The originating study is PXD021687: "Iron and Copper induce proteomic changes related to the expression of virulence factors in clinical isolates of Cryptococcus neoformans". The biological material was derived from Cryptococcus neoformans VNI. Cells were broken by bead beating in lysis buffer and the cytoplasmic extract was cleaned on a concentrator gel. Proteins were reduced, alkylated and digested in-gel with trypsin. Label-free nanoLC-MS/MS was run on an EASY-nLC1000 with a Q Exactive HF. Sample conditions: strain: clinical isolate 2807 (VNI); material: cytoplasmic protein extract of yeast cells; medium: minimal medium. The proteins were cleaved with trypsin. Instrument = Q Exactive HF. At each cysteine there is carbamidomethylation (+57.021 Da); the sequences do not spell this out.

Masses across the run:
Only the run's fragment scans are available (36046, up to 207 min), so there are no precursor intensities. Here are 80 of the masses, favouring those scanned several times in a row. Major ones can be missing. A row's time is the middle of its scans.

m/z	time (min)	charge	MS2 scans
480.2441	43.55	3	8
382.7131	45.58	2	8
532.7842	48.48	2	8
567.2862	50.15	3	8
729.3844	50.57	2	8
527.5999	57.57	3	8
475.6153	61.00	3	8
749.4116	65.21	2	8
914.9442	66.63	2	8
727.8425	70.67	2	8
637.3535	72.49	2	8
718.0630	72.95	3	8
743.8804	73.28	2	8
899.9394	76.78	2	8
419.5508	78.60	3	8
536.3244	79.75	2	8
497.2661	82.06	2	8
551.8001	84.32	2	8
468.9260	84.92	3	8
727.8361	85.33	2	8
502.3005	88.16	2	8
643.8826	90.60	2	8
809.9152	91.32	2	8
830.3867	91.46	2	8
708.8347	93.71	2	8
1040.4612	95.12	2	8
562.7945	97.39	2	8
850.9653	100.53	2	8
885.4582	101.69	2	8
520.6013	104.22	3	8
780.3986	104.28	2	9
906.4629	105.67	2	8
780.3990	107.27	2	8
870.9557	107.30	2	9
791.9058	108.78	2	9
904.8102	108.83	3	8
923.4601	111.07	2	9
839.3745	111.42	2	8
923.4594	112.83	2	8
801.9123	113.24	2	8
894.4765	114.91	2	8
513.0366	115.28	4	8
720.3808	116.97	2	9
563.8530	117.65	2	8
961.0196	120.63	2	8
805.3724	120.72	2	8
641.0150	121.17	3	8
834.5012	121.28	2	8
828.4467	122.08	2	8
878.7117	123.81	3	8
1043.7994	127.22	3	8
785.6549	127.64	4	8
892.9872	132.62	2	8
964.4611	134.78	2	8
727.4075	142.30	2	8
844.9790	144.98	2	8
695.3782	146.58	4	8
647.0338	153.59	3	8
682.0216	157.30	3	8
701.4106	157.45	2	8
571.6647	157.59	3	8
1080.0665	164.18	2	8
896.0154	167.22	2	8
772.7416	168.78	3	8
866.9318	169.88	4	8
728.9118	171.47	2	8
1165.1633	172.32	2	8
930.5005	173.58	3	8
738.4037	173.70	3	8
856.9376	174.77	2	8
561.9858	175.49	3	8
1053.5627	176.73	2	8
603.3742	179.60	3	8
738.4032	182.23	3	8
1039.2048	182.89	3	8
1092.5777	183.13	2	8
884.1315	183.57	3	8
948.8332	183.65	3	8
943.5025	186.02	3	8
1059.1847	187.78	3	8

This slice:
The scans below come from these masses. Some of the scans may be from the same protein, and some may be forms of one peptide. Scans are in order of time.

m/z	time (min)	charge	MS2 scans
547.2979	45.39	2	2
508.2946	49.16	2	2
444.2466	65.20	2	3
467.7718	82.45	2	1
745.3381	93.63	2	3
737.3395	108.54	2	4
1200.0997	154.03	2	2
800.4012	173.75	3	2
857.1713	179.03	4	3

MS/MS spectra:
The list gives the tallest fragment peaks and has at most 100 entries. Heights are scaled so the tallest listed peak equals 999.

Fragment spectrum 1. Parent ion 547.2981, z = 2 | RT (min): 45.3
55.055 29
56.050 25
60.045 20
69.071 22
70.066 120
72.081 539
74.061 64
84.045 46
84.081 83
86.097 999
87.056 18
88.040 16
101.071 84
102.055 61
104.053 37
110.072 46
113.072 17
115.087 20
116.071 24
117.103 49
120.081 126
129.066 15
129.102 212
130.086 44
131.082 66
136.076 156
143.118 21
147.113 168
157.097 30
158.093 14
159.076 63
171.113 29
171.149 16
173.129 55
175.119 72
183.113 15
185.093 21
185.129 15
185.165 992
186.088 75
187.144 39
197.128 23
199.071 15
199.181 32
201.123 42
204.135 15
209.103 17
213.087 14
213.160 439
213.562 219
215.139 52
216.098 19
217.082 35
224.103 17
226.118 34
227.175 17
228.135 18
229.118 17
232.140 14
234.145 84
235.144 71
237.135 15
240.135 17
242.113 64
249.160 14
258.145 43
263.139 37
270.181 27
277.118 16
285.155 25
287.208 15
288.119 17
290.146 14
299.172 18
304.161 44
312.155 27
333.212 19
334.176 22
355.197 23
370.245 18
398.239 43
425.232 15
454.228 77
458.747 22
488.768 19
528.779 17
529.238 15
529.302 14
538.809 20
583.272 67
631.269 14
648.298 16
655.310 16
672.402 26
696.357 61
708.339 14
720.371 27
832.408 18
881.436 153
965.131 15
Likeliest peptide: IVGQIEGYSK - very high
Source protein: Inositol polyphosphate-related phosphatase domain-containing protein (CNAG_07317, J9VE78)
Ions assigned: 60.05 -> imm S | 72.08 -> imm V | 84.05 -> imm E-H2O | 84.08 -> imm K-NH3 | 86.10 -> imm L/I | 101.07 -> imm Q | 102.06 -> imm E | 129.10 -> y1-H2O | 130.09 -> y1-NH3 | 136.08 -> imm Y | 147.11 -> y1 | 157.10 -> int(VG) | 158.09 -> int(GQ-CO) | 185.17 -> a2 | 186.09 -> int(GQ) | 213.16 -> b2 | 234.15 -> y2 | 270.18 -> b3 | 285.16 -> int(VGQ) | 299.17 -> int(GQI) | 370.25 -> a4 | 398.24 -> b4 | 454.23 -> y4 | 583.27 -> y5 | 696.36 -> y6 | 881.44 -> y8

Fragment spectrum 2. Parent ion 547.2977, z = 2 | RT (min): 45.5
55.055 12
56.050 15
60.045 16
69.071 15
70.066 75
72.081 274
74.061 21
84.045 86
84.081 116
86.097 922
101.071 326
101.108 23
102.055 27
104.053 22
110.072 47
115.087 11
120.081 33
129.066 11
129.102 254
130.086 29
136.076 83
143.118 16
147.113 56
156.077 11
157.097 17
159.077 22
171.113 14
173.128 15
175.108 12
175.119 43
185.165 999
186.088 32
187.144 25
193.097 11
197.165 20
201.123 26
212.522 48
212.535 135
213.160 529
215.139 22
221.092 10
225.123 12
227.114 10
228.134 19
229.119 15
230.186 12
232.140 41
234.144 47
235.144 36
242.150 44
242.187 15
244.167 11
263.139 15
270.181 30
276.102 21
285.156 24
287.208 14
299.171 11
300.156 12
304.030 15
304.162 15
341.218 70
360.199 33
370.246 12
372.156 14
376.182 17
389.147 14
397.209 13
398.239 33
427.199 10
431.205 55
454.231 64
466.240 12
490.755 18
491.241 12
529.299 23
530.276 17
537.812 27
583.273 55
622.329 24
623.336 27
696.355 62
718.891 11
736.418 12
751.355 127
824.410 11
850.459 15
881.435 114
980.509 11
Same precursor as scan 1 and at about the same time. Recurring here: that scan's b3, b4, y1, y2, y4, y5, y6 and y8.
Likeliest peptide: IVGQIEGYSK - very high
Source protein: Inositol polyphosphate-related phosphatase domain-containing protein (CNAG_07317, J9VE78)
Ions assigned: 60.05 -> imm S | 72.08 -> imm V | 84.05 -> imm E-H2O | 84.08 -> imm K-NH3 | 86.10 -> imm L/I | 101.07 -> imm Q | 101.11 -> imm K | 102.06 -> imm E | 129.10 -> y1-H2O | 130.09 -> y1-NH3 | 136.08 -> imm Y | 147.11 -> y1 | 157.10 -> int(VG) | 185.17 -> a2 | 186.09 -> int(GQ) | 193.10 -> int(GY-CO) | 213.16 -> b2 | 221.09 -> int(GY) | 234.14 -> y2 | 242.15 -> int(QI) | 242.19 -> a3 | 270.18 -> b3 | 285.16 -> int(VGQ) | 299.17 -> int(GQI) | 300.16 -> int(IEG) | 370.25 -> a4 | 397.21 -> y3 | 398.24 -> b4 | 454.23 -> y4 | 490.76 -> y9++ | 583.27 -> y5 | 623.34 -> b6-NH3 | 696.36 -> y6 | 824.41 -> y7 | 881.44 -> y8 | 980.51 -> y9
Likely also present: VLQPYMQGR/2 at m/z 546.29, with 175.12 -> y1 | 232.14 -> y2 | 341.22 -> b3 | 360.20 -> y3 | 491.24 -> y4 | 751.36 -> y6

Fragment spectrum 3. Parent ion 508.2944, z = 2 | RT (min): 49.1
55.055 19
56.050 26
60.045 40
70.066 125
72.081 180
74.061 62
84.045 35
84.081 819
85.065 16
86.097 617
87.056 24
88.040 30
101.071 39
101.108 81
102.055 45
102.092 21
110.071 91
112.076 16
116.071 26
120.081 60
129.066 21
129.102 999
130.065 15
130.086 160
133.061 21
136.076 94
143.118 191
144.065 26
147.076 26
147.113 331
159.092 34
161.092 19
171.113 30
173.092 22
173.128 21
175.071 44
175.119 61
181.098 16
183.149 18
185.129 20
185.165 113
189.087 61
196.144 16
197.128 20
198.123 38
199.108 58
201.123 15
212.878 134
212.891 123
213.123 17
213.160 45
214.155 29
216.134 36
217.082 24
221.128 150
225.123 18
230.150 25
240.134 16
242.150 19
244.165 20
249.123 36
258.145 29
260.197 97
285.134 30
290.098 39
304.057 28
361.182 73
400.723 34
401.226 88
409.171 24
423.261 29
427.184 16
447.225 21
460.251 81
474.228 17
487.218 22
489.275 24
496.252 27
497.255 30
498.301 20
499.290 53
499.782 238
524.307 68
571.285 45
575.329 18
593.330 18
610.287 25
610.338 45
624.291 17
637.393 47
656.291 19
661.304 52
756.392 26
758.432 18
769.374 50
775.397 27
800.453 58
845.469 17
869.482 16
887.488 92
Likeliest peptide: KSYLTYLK - very high
Source protein: Translationally-controlled tumor protein homolog (CNAG_06144, J9W2K7)
Ions assigned: 60.05 -> imm S | 74.06 -> imm T | 84.08 -> imm K-NH3 | 86.10 -> imm L/I | 101.11 -> a1 | 129.10 -> y1-H2O | 130.09 -> y1-NH3 | 136.08 -> imm Y | 147.11 -> y1 | 198.12 -> b2-H2O | 199.11 -> b2-NH3 | 216.13 -> b2 | 260.20 -> y2 | 361.18 -> b3-H2O | 423.26 -> y3 | 499.29 -> precursor-H2O++ | 499.78 -> precursor-NH3++ | 524.31 -> y4 | 593.33 -> b5 | 637.39 -> y5 | 756.39 -> b6 | 800.45 -> y6 | 869.48 -> b7 | 887.49 -> y7

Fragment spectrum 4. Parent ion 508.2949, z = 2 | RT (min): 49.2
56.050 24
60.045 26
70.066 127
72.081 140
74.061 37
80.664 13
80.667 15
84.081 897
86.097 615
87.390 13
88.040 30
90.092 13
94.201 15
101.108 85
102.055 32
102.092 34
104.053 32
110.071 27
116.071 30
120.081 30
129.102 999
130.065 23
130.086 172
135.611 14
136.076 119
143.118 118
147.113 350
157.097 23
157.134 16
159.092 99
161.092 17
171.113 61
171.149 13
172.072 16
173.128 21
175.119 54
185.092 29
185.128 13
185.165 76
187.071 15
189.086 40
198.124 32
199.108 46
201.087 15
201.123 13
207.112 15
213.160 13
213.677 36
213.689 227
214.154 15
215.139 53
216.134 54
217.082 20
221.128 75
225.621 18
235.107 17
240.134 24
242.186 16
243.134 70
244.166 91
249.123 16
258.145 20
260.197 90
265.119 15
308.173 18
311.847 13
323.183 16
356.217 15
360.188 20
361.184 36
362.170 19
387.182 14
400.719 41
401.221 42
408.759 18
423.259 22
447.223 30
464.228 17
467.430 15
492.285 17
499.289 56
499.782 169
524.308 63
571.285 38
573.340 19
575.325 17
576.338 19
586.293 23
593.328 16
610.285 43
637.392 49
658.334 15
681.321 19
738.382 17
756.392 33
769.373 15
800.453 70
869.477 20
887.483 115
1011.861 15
The same precursor as scan 3 and at about the same time. The peaks in common include that scan's b7, y1, y2, y3, y4, y5, y6 and y7.
Likeliest peptide: KSYLTYLK - very high
Source protein: Translationally-controlled tumor protein homolog (CNAG_06144, J9W2K7)
Ions assigned: 60.05 -> imm S | 74.06 -> imm T | 84.08 -> imm K-NH3 | 86.10 -> imm L/I | 101.11 -> a1 | 129.10 -> y1-H2O | 130.09 -> y1-NH3 | 136.08 -> imm Y | 147.11 -> y1 | 198.12 -> b2-H2O | 199.11 -> b2-NH3 | 216.13 -> b2 | 242.19 -> y2-H2O | 260.20 -> y2 | 361.18 -> b3-H2O | 362.17 -> b3-NH3 | 423.26 -> y3 | 492.29 -> b4 | 499.29 -> precursor-H2O++ | 499.78 -> precursor-NH3++ | 524.31 -> y4 | 593.33 -> b5 | 637.39 -> y5 | 738.38 -> b6-H2O | 756.39 -> b6 | 800.45 -> y6 | 869.48 -> b7 | 887.48 -> y7

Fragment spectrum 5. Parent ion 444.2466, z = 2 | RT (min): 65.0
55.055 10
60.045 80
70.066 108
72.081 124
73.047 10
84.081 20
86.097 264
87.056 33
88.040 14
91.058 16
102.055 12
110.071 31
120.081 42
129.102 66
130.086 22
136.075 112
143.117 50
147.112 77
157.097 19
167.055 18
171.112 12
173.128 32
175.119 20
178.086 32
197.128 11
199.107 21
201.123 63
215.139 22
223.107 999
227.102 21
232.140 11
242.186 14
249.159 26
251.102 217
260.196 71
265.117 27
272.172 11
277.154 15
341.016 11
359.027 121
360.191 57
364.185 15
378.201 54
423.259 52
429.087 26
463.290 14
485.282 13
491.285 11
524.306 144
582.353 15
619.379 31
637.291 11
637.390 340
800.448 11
Against scan 3, this peptide measures about 128.10 Da lighter. The peaks in common include that scan's y1, y2, y3, y4, y5 and y6.
Likeliest peptide: SYLTYLK - very high
Source protein: Translationally-controlled tumor protein homolog (CNAG_06144, J9W2K7)
Ions assigned: 60.05 -> a1 | 84.08 -> imm K-NH3 | 86.10 -> imm L/I | 129.10 -> y1-H2O | 130.09 -> y1-NH3 | 136.08 -> imm Y | 147.11 -> y1 | 197.13 -> int(LT-H2O) | 215.14 -> int(LT) | 223.11 -> a2 | 242.19 -> y2-H2O | 249.16 -> int(YL-CO) | 251.10 -> b2 | 260.20 -> y2 | 265.12 -> int(TY) | 277.15 -> int(YL) | 360.19 -> int(YLT-H2O) | 364.19 -> b3 | 378.20 -> int(YLT) | 423.26 -> y3 | 491.29 -> int(LTYL) | 524.31 -> y4 | 619.38 -> y5-H2O | 637.39 -> y5 | 800.45 -> y6

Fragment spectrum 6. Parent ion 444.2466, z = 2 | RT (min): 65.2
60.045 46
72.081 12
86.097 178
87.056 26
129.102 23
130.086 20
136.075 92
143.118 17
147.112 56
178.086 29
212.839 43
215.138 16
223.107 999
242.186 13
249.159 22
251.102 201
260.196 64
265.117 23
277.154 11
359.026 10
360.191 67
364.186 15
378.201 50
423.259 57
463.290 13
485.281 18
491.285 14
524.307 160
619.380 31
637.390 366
The same precursor as scan 5 and at about the same time. Shared peaks include scan 5's b2, b3, y1, y2, y3, y4 and y5.
Likeliest peptide: SYLTYLK - very high
Source protein: Translationally-controlled tumor protein homolog (CNAG_06144, J9W2K7)
Ions assigned: 60.05 -> a1 | 86.10 -> imm L/I | 129.10 -> y1-H2O | 130.09 -> y1-NH3 | 136.08 -> imm Y | 147.11 -> y1 | 215.14 -> int(LT) | 223.11 -> a2 | 242.19 -> y2-H2O | 249.16 -> int(YL-CO) | 251.10 -> b2 | 260.20 -> y2 | 265.12 -> int(TY) | 277.15 -> int(YL) | 360.19 -> int(YLT-H2O) | 364.19 -> b3 | 378.20 -> int(YLT) | 423.26 -> y3 | 491.29 -> int(LTYL) | 524.31 -> y4 | 619.38 -> y5-H2O | 637.39 -> y5

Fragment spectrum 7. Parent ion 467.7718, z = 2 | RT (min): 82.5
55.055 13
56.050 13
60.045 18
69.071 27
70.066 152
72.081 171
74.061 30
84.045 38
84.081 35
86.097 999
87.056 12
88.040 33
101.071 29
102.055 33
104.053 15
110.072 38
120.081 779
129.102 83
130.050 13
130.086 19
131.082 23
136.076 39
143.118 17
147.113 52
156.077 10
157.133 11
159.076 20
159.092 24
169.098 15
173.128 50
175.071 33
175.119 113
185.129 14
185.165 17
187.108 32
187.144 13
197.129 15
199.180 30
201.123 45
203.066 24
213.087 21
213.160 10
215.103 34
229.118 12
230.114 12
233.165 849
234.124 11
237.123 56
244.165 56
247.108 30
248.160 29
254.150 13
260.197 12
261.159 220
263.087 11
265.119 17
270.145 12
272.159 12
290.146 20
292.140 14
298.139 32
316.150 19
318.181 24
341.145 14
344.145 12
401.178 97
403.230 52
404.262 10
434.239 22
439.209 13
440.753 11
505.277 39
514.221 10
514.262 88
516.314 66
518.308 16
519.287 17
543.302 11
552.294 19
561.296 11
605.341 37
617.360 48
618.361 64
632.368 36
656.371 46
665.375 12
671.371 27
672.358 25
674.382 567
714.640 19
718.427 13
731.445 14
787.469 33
Likeliest peptide: FLGTLLDR - very high
Source protein: Inositol polyphosphate-related phosphatase domain-containing protein (CNAG_07317, J9VE78)
Ions assigned: 74.06 -> imm T | 86.10 -> imm L/I | 88.04 -> imm D | 120.08 -> imm F | 131.08 -> int(GT-CO) | 159.08 -> int(GT) | 175.12 -> y1 | 201.12 -> int(LD-CO) | 229.12 -> int(LD) | 233.17 -> a2 | 254.15 -> int(LGT-H2O) | 261.16 -> b2 | 272.16 -> int(LGT) | 290.15 -> y2 | 318.18 -> b3 | 403.23 -> y3 | 516.31 -> y4 | 617.36 -> y5 | 656.37 -> y6-H2O | 674.38 -> y6 | 787.47 -> y7

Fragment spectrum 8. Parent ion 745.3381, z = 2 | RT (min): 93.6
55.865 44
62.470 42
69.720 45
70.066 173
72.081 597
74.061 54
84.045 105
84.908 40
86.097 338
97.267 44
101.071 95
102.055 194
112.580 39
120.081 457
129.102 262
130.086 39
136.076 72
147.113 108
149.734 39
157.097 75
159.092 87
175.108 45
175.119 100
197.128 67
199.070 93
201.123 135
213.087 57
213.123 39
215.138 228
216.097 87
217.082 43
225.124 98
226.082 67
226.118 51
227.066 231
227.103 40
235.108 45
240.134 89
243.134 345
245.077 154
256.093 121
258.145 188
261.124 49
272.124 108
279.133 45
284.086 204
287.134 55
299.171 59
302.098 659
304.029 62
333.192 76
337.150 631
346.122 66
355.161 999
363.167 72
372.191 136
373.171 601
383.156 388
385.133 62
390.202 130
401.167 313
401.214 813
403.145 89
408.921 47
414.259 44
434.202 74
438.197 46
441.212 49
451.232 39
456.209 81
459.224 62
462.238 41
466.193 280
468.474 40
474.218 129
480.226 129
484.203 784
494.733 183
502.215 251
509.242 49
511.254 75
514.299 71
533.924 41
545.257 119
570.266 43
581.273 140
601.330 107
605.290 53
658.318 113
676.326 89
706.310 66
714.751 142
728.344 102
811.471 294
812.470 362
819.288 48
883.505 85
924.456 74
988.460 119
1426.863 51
Likeliest peptide: EDGVTPYFTM(ox)WK - very high
Source protein: Translationally-controlled tumor protein homolog (CNAG_06144, J9W2K7)
Ions assigned: 70.07 -> imm P | 72.08 -> imm V | 74.06 -> imm T | 84.05 -> imm E-H2O | 102.06 -> a1 | 120.08 -> imm F | 129.10 -> y1-H2O | 130.09 -> y1-NH3 | 136.08 -> imm Y | 147.11 -> y1 | 159.09 -> imm W | 217.08 -> a2 | 227.07 -> b2-H2O | 240.13 -> int(GVT-H2O) | 245.08 -> b2 | 258.15 -> int(GVT) | 272.12 -> int(DGV) | 284.09 -> b3-H2O | 302.10 -> b3 | 333.19 -> y2 | 373.17 -> a4 | 383.16 -> b4-H2O | 401.17 -> b4 | 474.22 -> a5 | 480.23 -> y3 | 484.20 -> b5-H2O | 494.73 -> y7++ | 502.22 -> b5 | 509.24 -> int(TPYF) | 545.26 -> y8++ | 581.27 -> y4 | 728.34 -> y5 | 924.46 -> y7-CH4SO | 988.46 -> y7
Likely also present: ELFSQAPISIPER/2 at m/z 743.90, with 175.12 -> y1 | 243.13 -> b2 | 390.20 -> b3 | 401.21 -> y3 | 514.30 -> y4 | 601.33 -> y5 | 605.29 -> b5 | 676.33 -> b6 | 811.47 -> y7

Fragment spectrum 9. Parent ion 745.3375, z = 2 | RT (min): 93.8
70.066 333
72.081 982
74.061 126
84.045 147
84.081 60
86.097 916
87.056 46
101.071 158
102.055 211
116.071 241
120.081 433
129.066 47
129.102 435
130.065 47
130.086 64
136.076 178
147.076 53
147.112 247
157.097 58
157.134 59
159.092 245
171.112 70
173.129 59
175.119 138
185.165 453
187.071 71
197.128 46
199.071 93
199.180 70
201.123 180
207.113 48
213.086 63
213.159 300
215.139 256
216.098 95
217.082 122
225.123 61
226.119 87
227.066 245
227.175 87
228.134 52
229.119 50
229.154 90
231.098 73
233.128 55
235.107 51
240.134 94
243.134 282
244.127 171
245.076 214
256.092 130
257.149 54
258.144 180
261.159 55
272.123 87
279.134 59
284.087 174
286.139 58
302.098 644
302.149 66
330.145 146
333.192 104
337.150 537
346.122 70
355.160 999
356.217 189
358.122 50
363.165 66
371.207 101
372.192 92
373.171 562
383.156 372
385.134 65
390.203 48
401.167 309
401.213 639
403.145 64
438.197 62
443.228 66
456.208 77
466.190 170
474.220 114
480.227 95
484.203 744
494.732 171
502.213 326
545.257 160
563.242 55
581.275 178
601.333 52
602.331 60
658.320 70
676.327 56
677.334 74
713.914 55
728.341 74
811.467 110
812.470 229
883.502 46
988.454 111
Same precursor as scan 8 and at about the same time. The peaks in common include scan 8's y1, y2, y3, y4, y5, y7, y7++ and y8++.
Likeliest peptide: EDGVTPYFTM(ox)WK - very high
Source protein: Translationally-controlled tumor protein homolog (CNAG_06144, J9W2K7)
Ions assigned: 70.07 -> imm P | 72.08 -> imm V | 74.06 -> imm T | 84.05 -> imm E-H2O | 84.08 -> imm K-NH3 | 102.06 -> a1 | 120.08 -> imm F | 129.10 -> y1-H2O | 130.09 -> y1-NH3 | 136.08 -> imm Y | 147.11 -> y1 | 159.09 -> imm W | 217.08 -> a2 | 227.07 -> b2-H2O | 240.13 -> int(GVT-H2O) | 245.08 -> b2 | 258.14 -> int(GVT) | 272.12 -> int(DGV) | 284.09 -> b3-H2O | 302.10 -> b3 | 333.19 -> y2 | 373.17 -> a4 | 383.16 -> b4-H2O | 401.17 -> b4 | 474.22 -> a5 | 480.23 -> y3 | 484.20 -> b5-H2O | 494.73 -> y7++ | 502.21 -> b5 | 545.26 -> y8++ | 581.28 -> y4 | 728.34 -> y5 | 988.45 -> y7
Likely also present: ELFSQAPISIPER/2 at m/z 743.90, with 175.12 -> y1 | 243.13 -> b2 | 390.20 -> b3 | 401.21 -> y3 | 601.33 -> y5 | 676.33 -> b6 | 811.47 -> y7

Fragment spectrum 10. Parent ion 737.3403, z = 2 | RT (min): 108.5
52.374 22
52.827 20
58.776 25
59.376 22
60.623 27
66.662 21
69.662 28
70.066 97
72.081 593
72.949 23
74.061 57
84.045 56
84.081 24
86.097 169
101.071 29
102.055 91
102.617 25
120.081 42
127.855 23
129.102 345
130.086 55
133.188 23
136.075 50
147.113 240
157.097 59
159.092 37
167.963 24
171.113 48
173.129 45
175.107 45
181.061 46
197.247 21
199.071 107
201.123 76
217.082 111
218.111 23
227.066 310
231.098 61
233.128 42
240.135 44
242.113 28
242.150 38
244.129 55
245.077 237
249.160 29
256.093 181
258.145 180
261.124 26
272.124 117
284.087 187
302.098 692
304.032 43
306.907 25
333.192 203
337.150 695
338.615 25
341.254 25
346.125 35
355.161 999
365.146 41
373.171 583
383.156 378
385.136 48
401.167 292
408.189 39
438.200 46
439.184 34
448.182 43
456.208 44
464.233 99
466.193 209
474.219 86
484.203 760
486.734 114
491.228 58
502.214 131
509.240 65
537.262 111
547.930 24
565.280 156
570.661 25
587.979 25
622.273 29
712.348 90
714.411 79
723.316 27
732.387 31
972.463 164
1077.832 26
Compared with scan 9, this peptide measures about 15.99 Da lighter. Recurring here: that scan's b2, b3, b4, b5, y1 and y2. Moved by the same mass, divided by the ion's charge: that scan's y3 to 464.23, y4 to 565.28, y5 to 712.35, y7 to 972.46, y7++ to 486.73.
Likeliest peptide: EDGVTPYFTMWK - very high
Source protein: Translationally-controlled tumor protein homolog (CNAG_06144, J9W2K7)
Ions assigned: 70.07 -> imm P | 72.08 -> imm V | 74.06 -> imm T | 84.05 -> imm E-H2O | 84.08 -> imm K-NH3 | 102.06 -> a1 | 120.08 -> imm F | 129.10 -> y1-H2O | 130.09 -> y1-NH3 | 136.08 -> imm Y | 147.11 -> y1 | 157.10 -> int(GV) | 159.09 -> imm W | 173.13 -> int(VT-CO) | 201.12 -> int(VT) | 217.08 -> a2 | 227.07 -> b2-H2O | 233.13 -> int(PY-CO) | 240.14 -> int(GVT-H2O) | 245.08 -> b2 | 258.15 -> int(GVT) | 261.12 -> int(PY) | 272.12 -> int(DGV) | 284.09 -> b3-H2O | 302.10 -> b3 | 333.19 -> y2 | 373.17 -> a4 | 383.16 -> b4-H2O | 401.17 -> b4 | 408.19 -> int(PYF) | 464.23 -> y3 | 474.22 -> a5 | 484.20 -> b5-H2O | 486.73 -> y7++ | 502.21 -> b5 | 509.24 -> int(TPYF) | 537.26 -> y8++ | 565.28 -> y4 | 712.35 -> y5 | 972.46 -> y7

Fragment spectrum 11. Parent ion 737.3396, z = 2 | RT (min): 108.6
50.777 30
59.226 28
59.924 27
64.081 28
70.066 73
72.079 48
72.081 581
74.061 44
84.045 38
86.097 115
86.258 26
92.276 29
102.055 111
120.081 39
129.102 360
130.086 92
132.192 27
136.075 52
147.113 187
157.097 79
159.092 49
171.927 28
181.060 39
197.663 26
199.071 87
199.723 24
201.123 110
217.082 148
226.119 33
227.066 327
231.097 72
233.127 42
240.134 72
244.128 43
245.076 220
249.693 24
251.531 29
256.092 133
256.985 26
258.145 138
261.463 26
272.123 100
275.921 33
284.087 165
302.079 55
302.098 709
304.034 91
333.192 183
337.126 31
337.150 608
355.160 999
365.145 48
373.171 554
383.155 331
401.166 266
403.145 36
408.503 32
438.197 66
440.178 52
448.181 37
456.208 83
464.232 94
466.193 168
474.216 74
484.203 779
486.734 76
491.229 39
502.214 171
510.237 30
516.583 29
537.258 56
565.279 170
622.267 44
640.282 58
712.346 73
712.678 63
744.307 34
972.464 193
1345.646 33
Same precursor as scan 10 and at about the same time. Shared peaks include that scan's y1, y2, y3, y4, y5, y7, y7++ and y8++.
Likeliest peptide: EDGVTPYFTMWK - very high
Source protein: Translationally-controlled tumor protein homolog (CNAG_06144, J9W2K7)
Ions assigned: 70.07 -> imm P | 72.08 -> imm V | 74.06 -> imm T | 84.05 -> imm E-H2O | 102.06 -> a1 | 120.08 -> imm F | 129.10 -> y1-H2O | 130.09 -> y1-NH3 | 136.08 -> imm Y | 147.11 -> y1 | 157.10 -> int(GV) | 159.09 -> imm W | 201.12 -> int(VT) | 217.08 -> a2 | 227.07 -> b2-H2O | 240.13 -> int(GVT-H2O) | 245.08 -> b2 | 258.15 -> int(GVT) | 272.12 -> int(DGV) | 284.09 -> b3-H2O | 302.10 -> b3 | 333.19 -> y2 | 373.17 -> a4 | 383.16 -> b4-H2O | 401.17 -> b4 | 464.23 -> y3 | 474.22 -> a5 | 484.20 -> b5-H2O | 486.73 -> y7++ | 502.21 -> b5 | 537.26 -> y8++ | 565.28 -> y4 | 640.28 -> int(PYFTM) | 712.35 -> y5 | 972.46 -> y7

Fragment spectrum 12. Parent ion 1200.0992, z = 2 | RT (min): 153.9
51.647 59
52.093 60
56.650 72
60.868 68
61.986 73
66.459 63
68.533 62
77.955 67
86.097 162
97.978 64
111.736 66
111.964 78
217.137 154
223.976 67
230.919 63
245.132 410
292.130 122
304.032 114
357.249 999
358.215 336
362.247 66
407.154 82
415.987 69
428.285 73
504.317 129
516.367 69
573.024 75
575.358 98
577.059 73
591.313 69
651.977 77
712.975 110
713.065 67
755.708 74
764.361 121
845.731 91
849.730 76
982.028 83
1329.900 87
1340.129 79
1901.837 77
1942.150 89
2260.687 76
Likeliest peptide: MLIYQDVLTGDEMLSDAFPIK - high
Source protein: Translationally-controlled tumor protein homolog (CNAG_06144, J9W2K7)
Ions assigned: 86.10 -> imm L/I | 217.14 -> a2 | 245.13 -> b2 | 292.13 -> int(YQ) | 357.25 -> y3 | 358.22 -> b3 | 407.15 -> int(YQD) | 504.32 -> y4 | 575.36 -> y5 | 764.36 -> b6

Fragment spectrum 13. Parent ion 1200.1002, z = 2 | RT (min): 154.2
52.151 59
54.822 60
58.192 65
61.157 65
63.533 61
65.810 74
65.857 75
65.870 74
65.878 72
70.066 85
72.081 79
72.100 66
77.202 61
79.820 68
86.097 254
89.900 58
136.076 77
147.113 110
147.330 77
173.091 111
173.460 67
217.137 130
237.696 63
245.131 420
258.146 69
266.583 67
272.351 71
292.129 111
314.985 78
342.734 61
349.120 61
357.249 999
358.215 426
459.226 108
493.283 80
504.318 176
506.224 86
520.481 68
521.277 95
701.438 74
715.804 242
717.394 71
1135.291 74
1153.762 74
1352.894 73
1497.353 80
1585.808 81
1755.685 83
Same precursor as scan 12 and at about the same time. The peaks in common include scan 12's b2, b3, y3 and y4.
Likeliest peptide: MLIYQDVLTGDEMLSDAFPIK - high
Source protein: Translationally-controlled tumor protein homolog (CNAG_06144, J9W2K7)
Ions assigned: 70.07 -> imm P | 72.08 -> imm V | 86.10 -> imm L/I | 136.08 -> imm Y | 147.11 -> y1 | 217.14 -> a2 | 245.13 -> b2 | 292.13 -> int(YQ) | 357.25 -> y3 | 358.22 -> b3 | 493.28 -> a4 | 504.32 -> y4 | 506.22 -> int(YQDV) | 521.28 -> b4

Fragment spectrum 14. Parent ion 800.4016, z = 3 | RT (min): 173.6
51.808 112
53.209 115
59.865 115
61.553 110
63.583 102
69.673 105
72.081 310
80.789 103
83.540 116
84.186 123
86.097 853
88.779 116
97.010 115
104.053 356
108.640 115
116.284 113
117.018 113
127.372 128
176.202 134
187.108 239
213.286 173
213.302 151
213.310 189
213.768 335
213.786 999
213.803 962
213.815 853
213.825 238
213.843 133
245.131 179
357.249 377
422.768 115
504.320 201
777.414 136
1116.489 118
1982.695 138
The same neutral mass as scan 12, in a different charge state, but 20 min later. Recurring here: that scan's b2, y3 and y4.
Likeliest peptide: MLIYQDVLTGDEMLSDAFPIK - low
Source protein: Translationally-controlled tumor protein homolog (CNAG_06144, J9W2K7), if the peptide is right
Ions assigned: 72.08 -> imm V | 86.10 -> imm L/I | 104.05 -> imm M | 245.13 -> b2 | 357.25 -> y3 | 504.32 -> y4 | 777.41 -> y7

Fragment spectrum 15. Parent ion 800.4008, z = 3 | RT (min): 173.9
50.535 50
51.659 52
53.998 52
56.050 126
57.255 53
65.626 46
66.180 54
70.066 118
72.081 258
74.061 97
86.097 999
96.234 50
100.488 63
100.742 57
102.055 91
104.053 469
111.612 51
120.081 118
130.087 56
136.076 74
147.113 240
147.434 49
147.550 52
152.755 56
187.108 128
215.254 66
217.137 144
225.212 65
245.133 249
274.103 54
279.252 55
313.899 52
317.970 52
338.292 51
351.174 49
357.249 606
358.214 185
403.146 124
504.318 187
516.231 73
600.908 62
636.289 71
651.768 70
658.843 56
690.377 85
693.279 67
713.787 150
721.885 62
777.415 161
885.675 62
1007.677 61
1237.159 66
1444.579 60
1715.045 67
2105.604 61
Same neutral mass as scan 12, at another charge, but 20 min later. The peaks in common include that scan's b2, b3, y3 and y4.
Likeliest peptide: MLIYQDVLTGDEMLSDAFPIK - high
Source protein: Translationally-controlled tumor protein homolog (CNAG_06144, J9W2K7)
Ions assigned: 70.07 -> imm P | 72.08 -> imm V | 74.06 -> y1++ | 86.10 -> imm L/I | 102.06 -> imm E | 104.05 -> imm M | 120.08 -> imm F | 130.09 -> y1-NH3 | 136.08 -> imm Y | 147.11 -> y1 | 217.14 -> a2 | 245.13 -> b2 | 274.10 -> int(TGD) | 357.25 -> y3 | 358.21 -> b3 | 403.15 -> int(TGDE) | 504.32 -> y4 | 690.38 -> y6 | 777.42 -> y7

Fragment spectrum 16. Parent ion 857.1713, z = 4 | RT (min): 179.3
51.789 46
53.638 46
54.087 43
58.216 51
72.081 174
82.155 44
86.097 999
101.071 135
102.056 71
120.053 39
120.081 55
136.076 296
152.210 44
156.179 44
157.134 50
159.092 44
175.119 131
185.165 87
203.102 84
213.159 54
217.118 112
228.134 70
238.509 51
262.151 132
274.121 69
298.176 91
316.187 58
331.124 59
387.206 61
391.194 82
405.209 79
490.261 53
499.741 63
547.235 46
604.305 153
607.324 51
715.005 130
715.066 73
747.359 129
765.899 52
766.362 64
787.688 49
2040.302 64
Likeliest peptide: no peptide assigned

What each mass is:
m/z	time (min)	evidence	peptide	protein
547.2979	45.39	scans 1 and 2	IVGQIEGYSK	Inositol polyphosphate-related phosphatase domain-containing protein (J9VE78)
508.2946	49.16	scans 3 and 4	KSYLTYLK	Translationally-controlled tumor protein homolog (J9W2K7)
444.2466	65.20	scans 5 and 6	SYLTYLK	Translationally-controlled tumor protein homolog (J9W2K7)
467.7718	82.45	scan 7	FLGTLLDR	Inositol polyphosphate-related phosphatase domain-containing protein (J9VE78)
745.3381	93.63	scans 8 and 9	EDGVTPYFTM(ox)WK	Translationally-controlled tumor protein homolog (J9W2K7)
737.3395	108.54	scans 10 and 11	EDGVTPYFTMWK	Translationally-controlled tumor protein homolog (J9W2K7)
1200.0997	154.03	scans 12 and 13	MLIYQDVLTGDEMLSDAFPIK	Translationally-controlled tumor protein homolog (J9W2K7)
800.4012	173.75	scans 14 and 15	MLIYQDVLTGDEMLSDAFPIK	Translationally-controlled tumor protein homolog (J9W2K7)
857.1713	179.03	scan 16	unknown	-

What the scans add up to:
- Scans 1, 2 and 7: 2 peptides of Inositol polyphosphate-related phosphatase domain-containing protein (CNAG_07317, J9VE78). These scans cover residues 283-292 and 396-403 of its 444 residues.
- Scans 3, 4, 5, 6, 8, 9, 10, 11, 12, 13 and 15: 4 peptides of Translationally-controlled tumor protein homolog (CNAG_06144, J9W2K7). These scans cover residues 1-21, 81-88 and 148-159 of its 167 residues. Scan 14 may belong here too.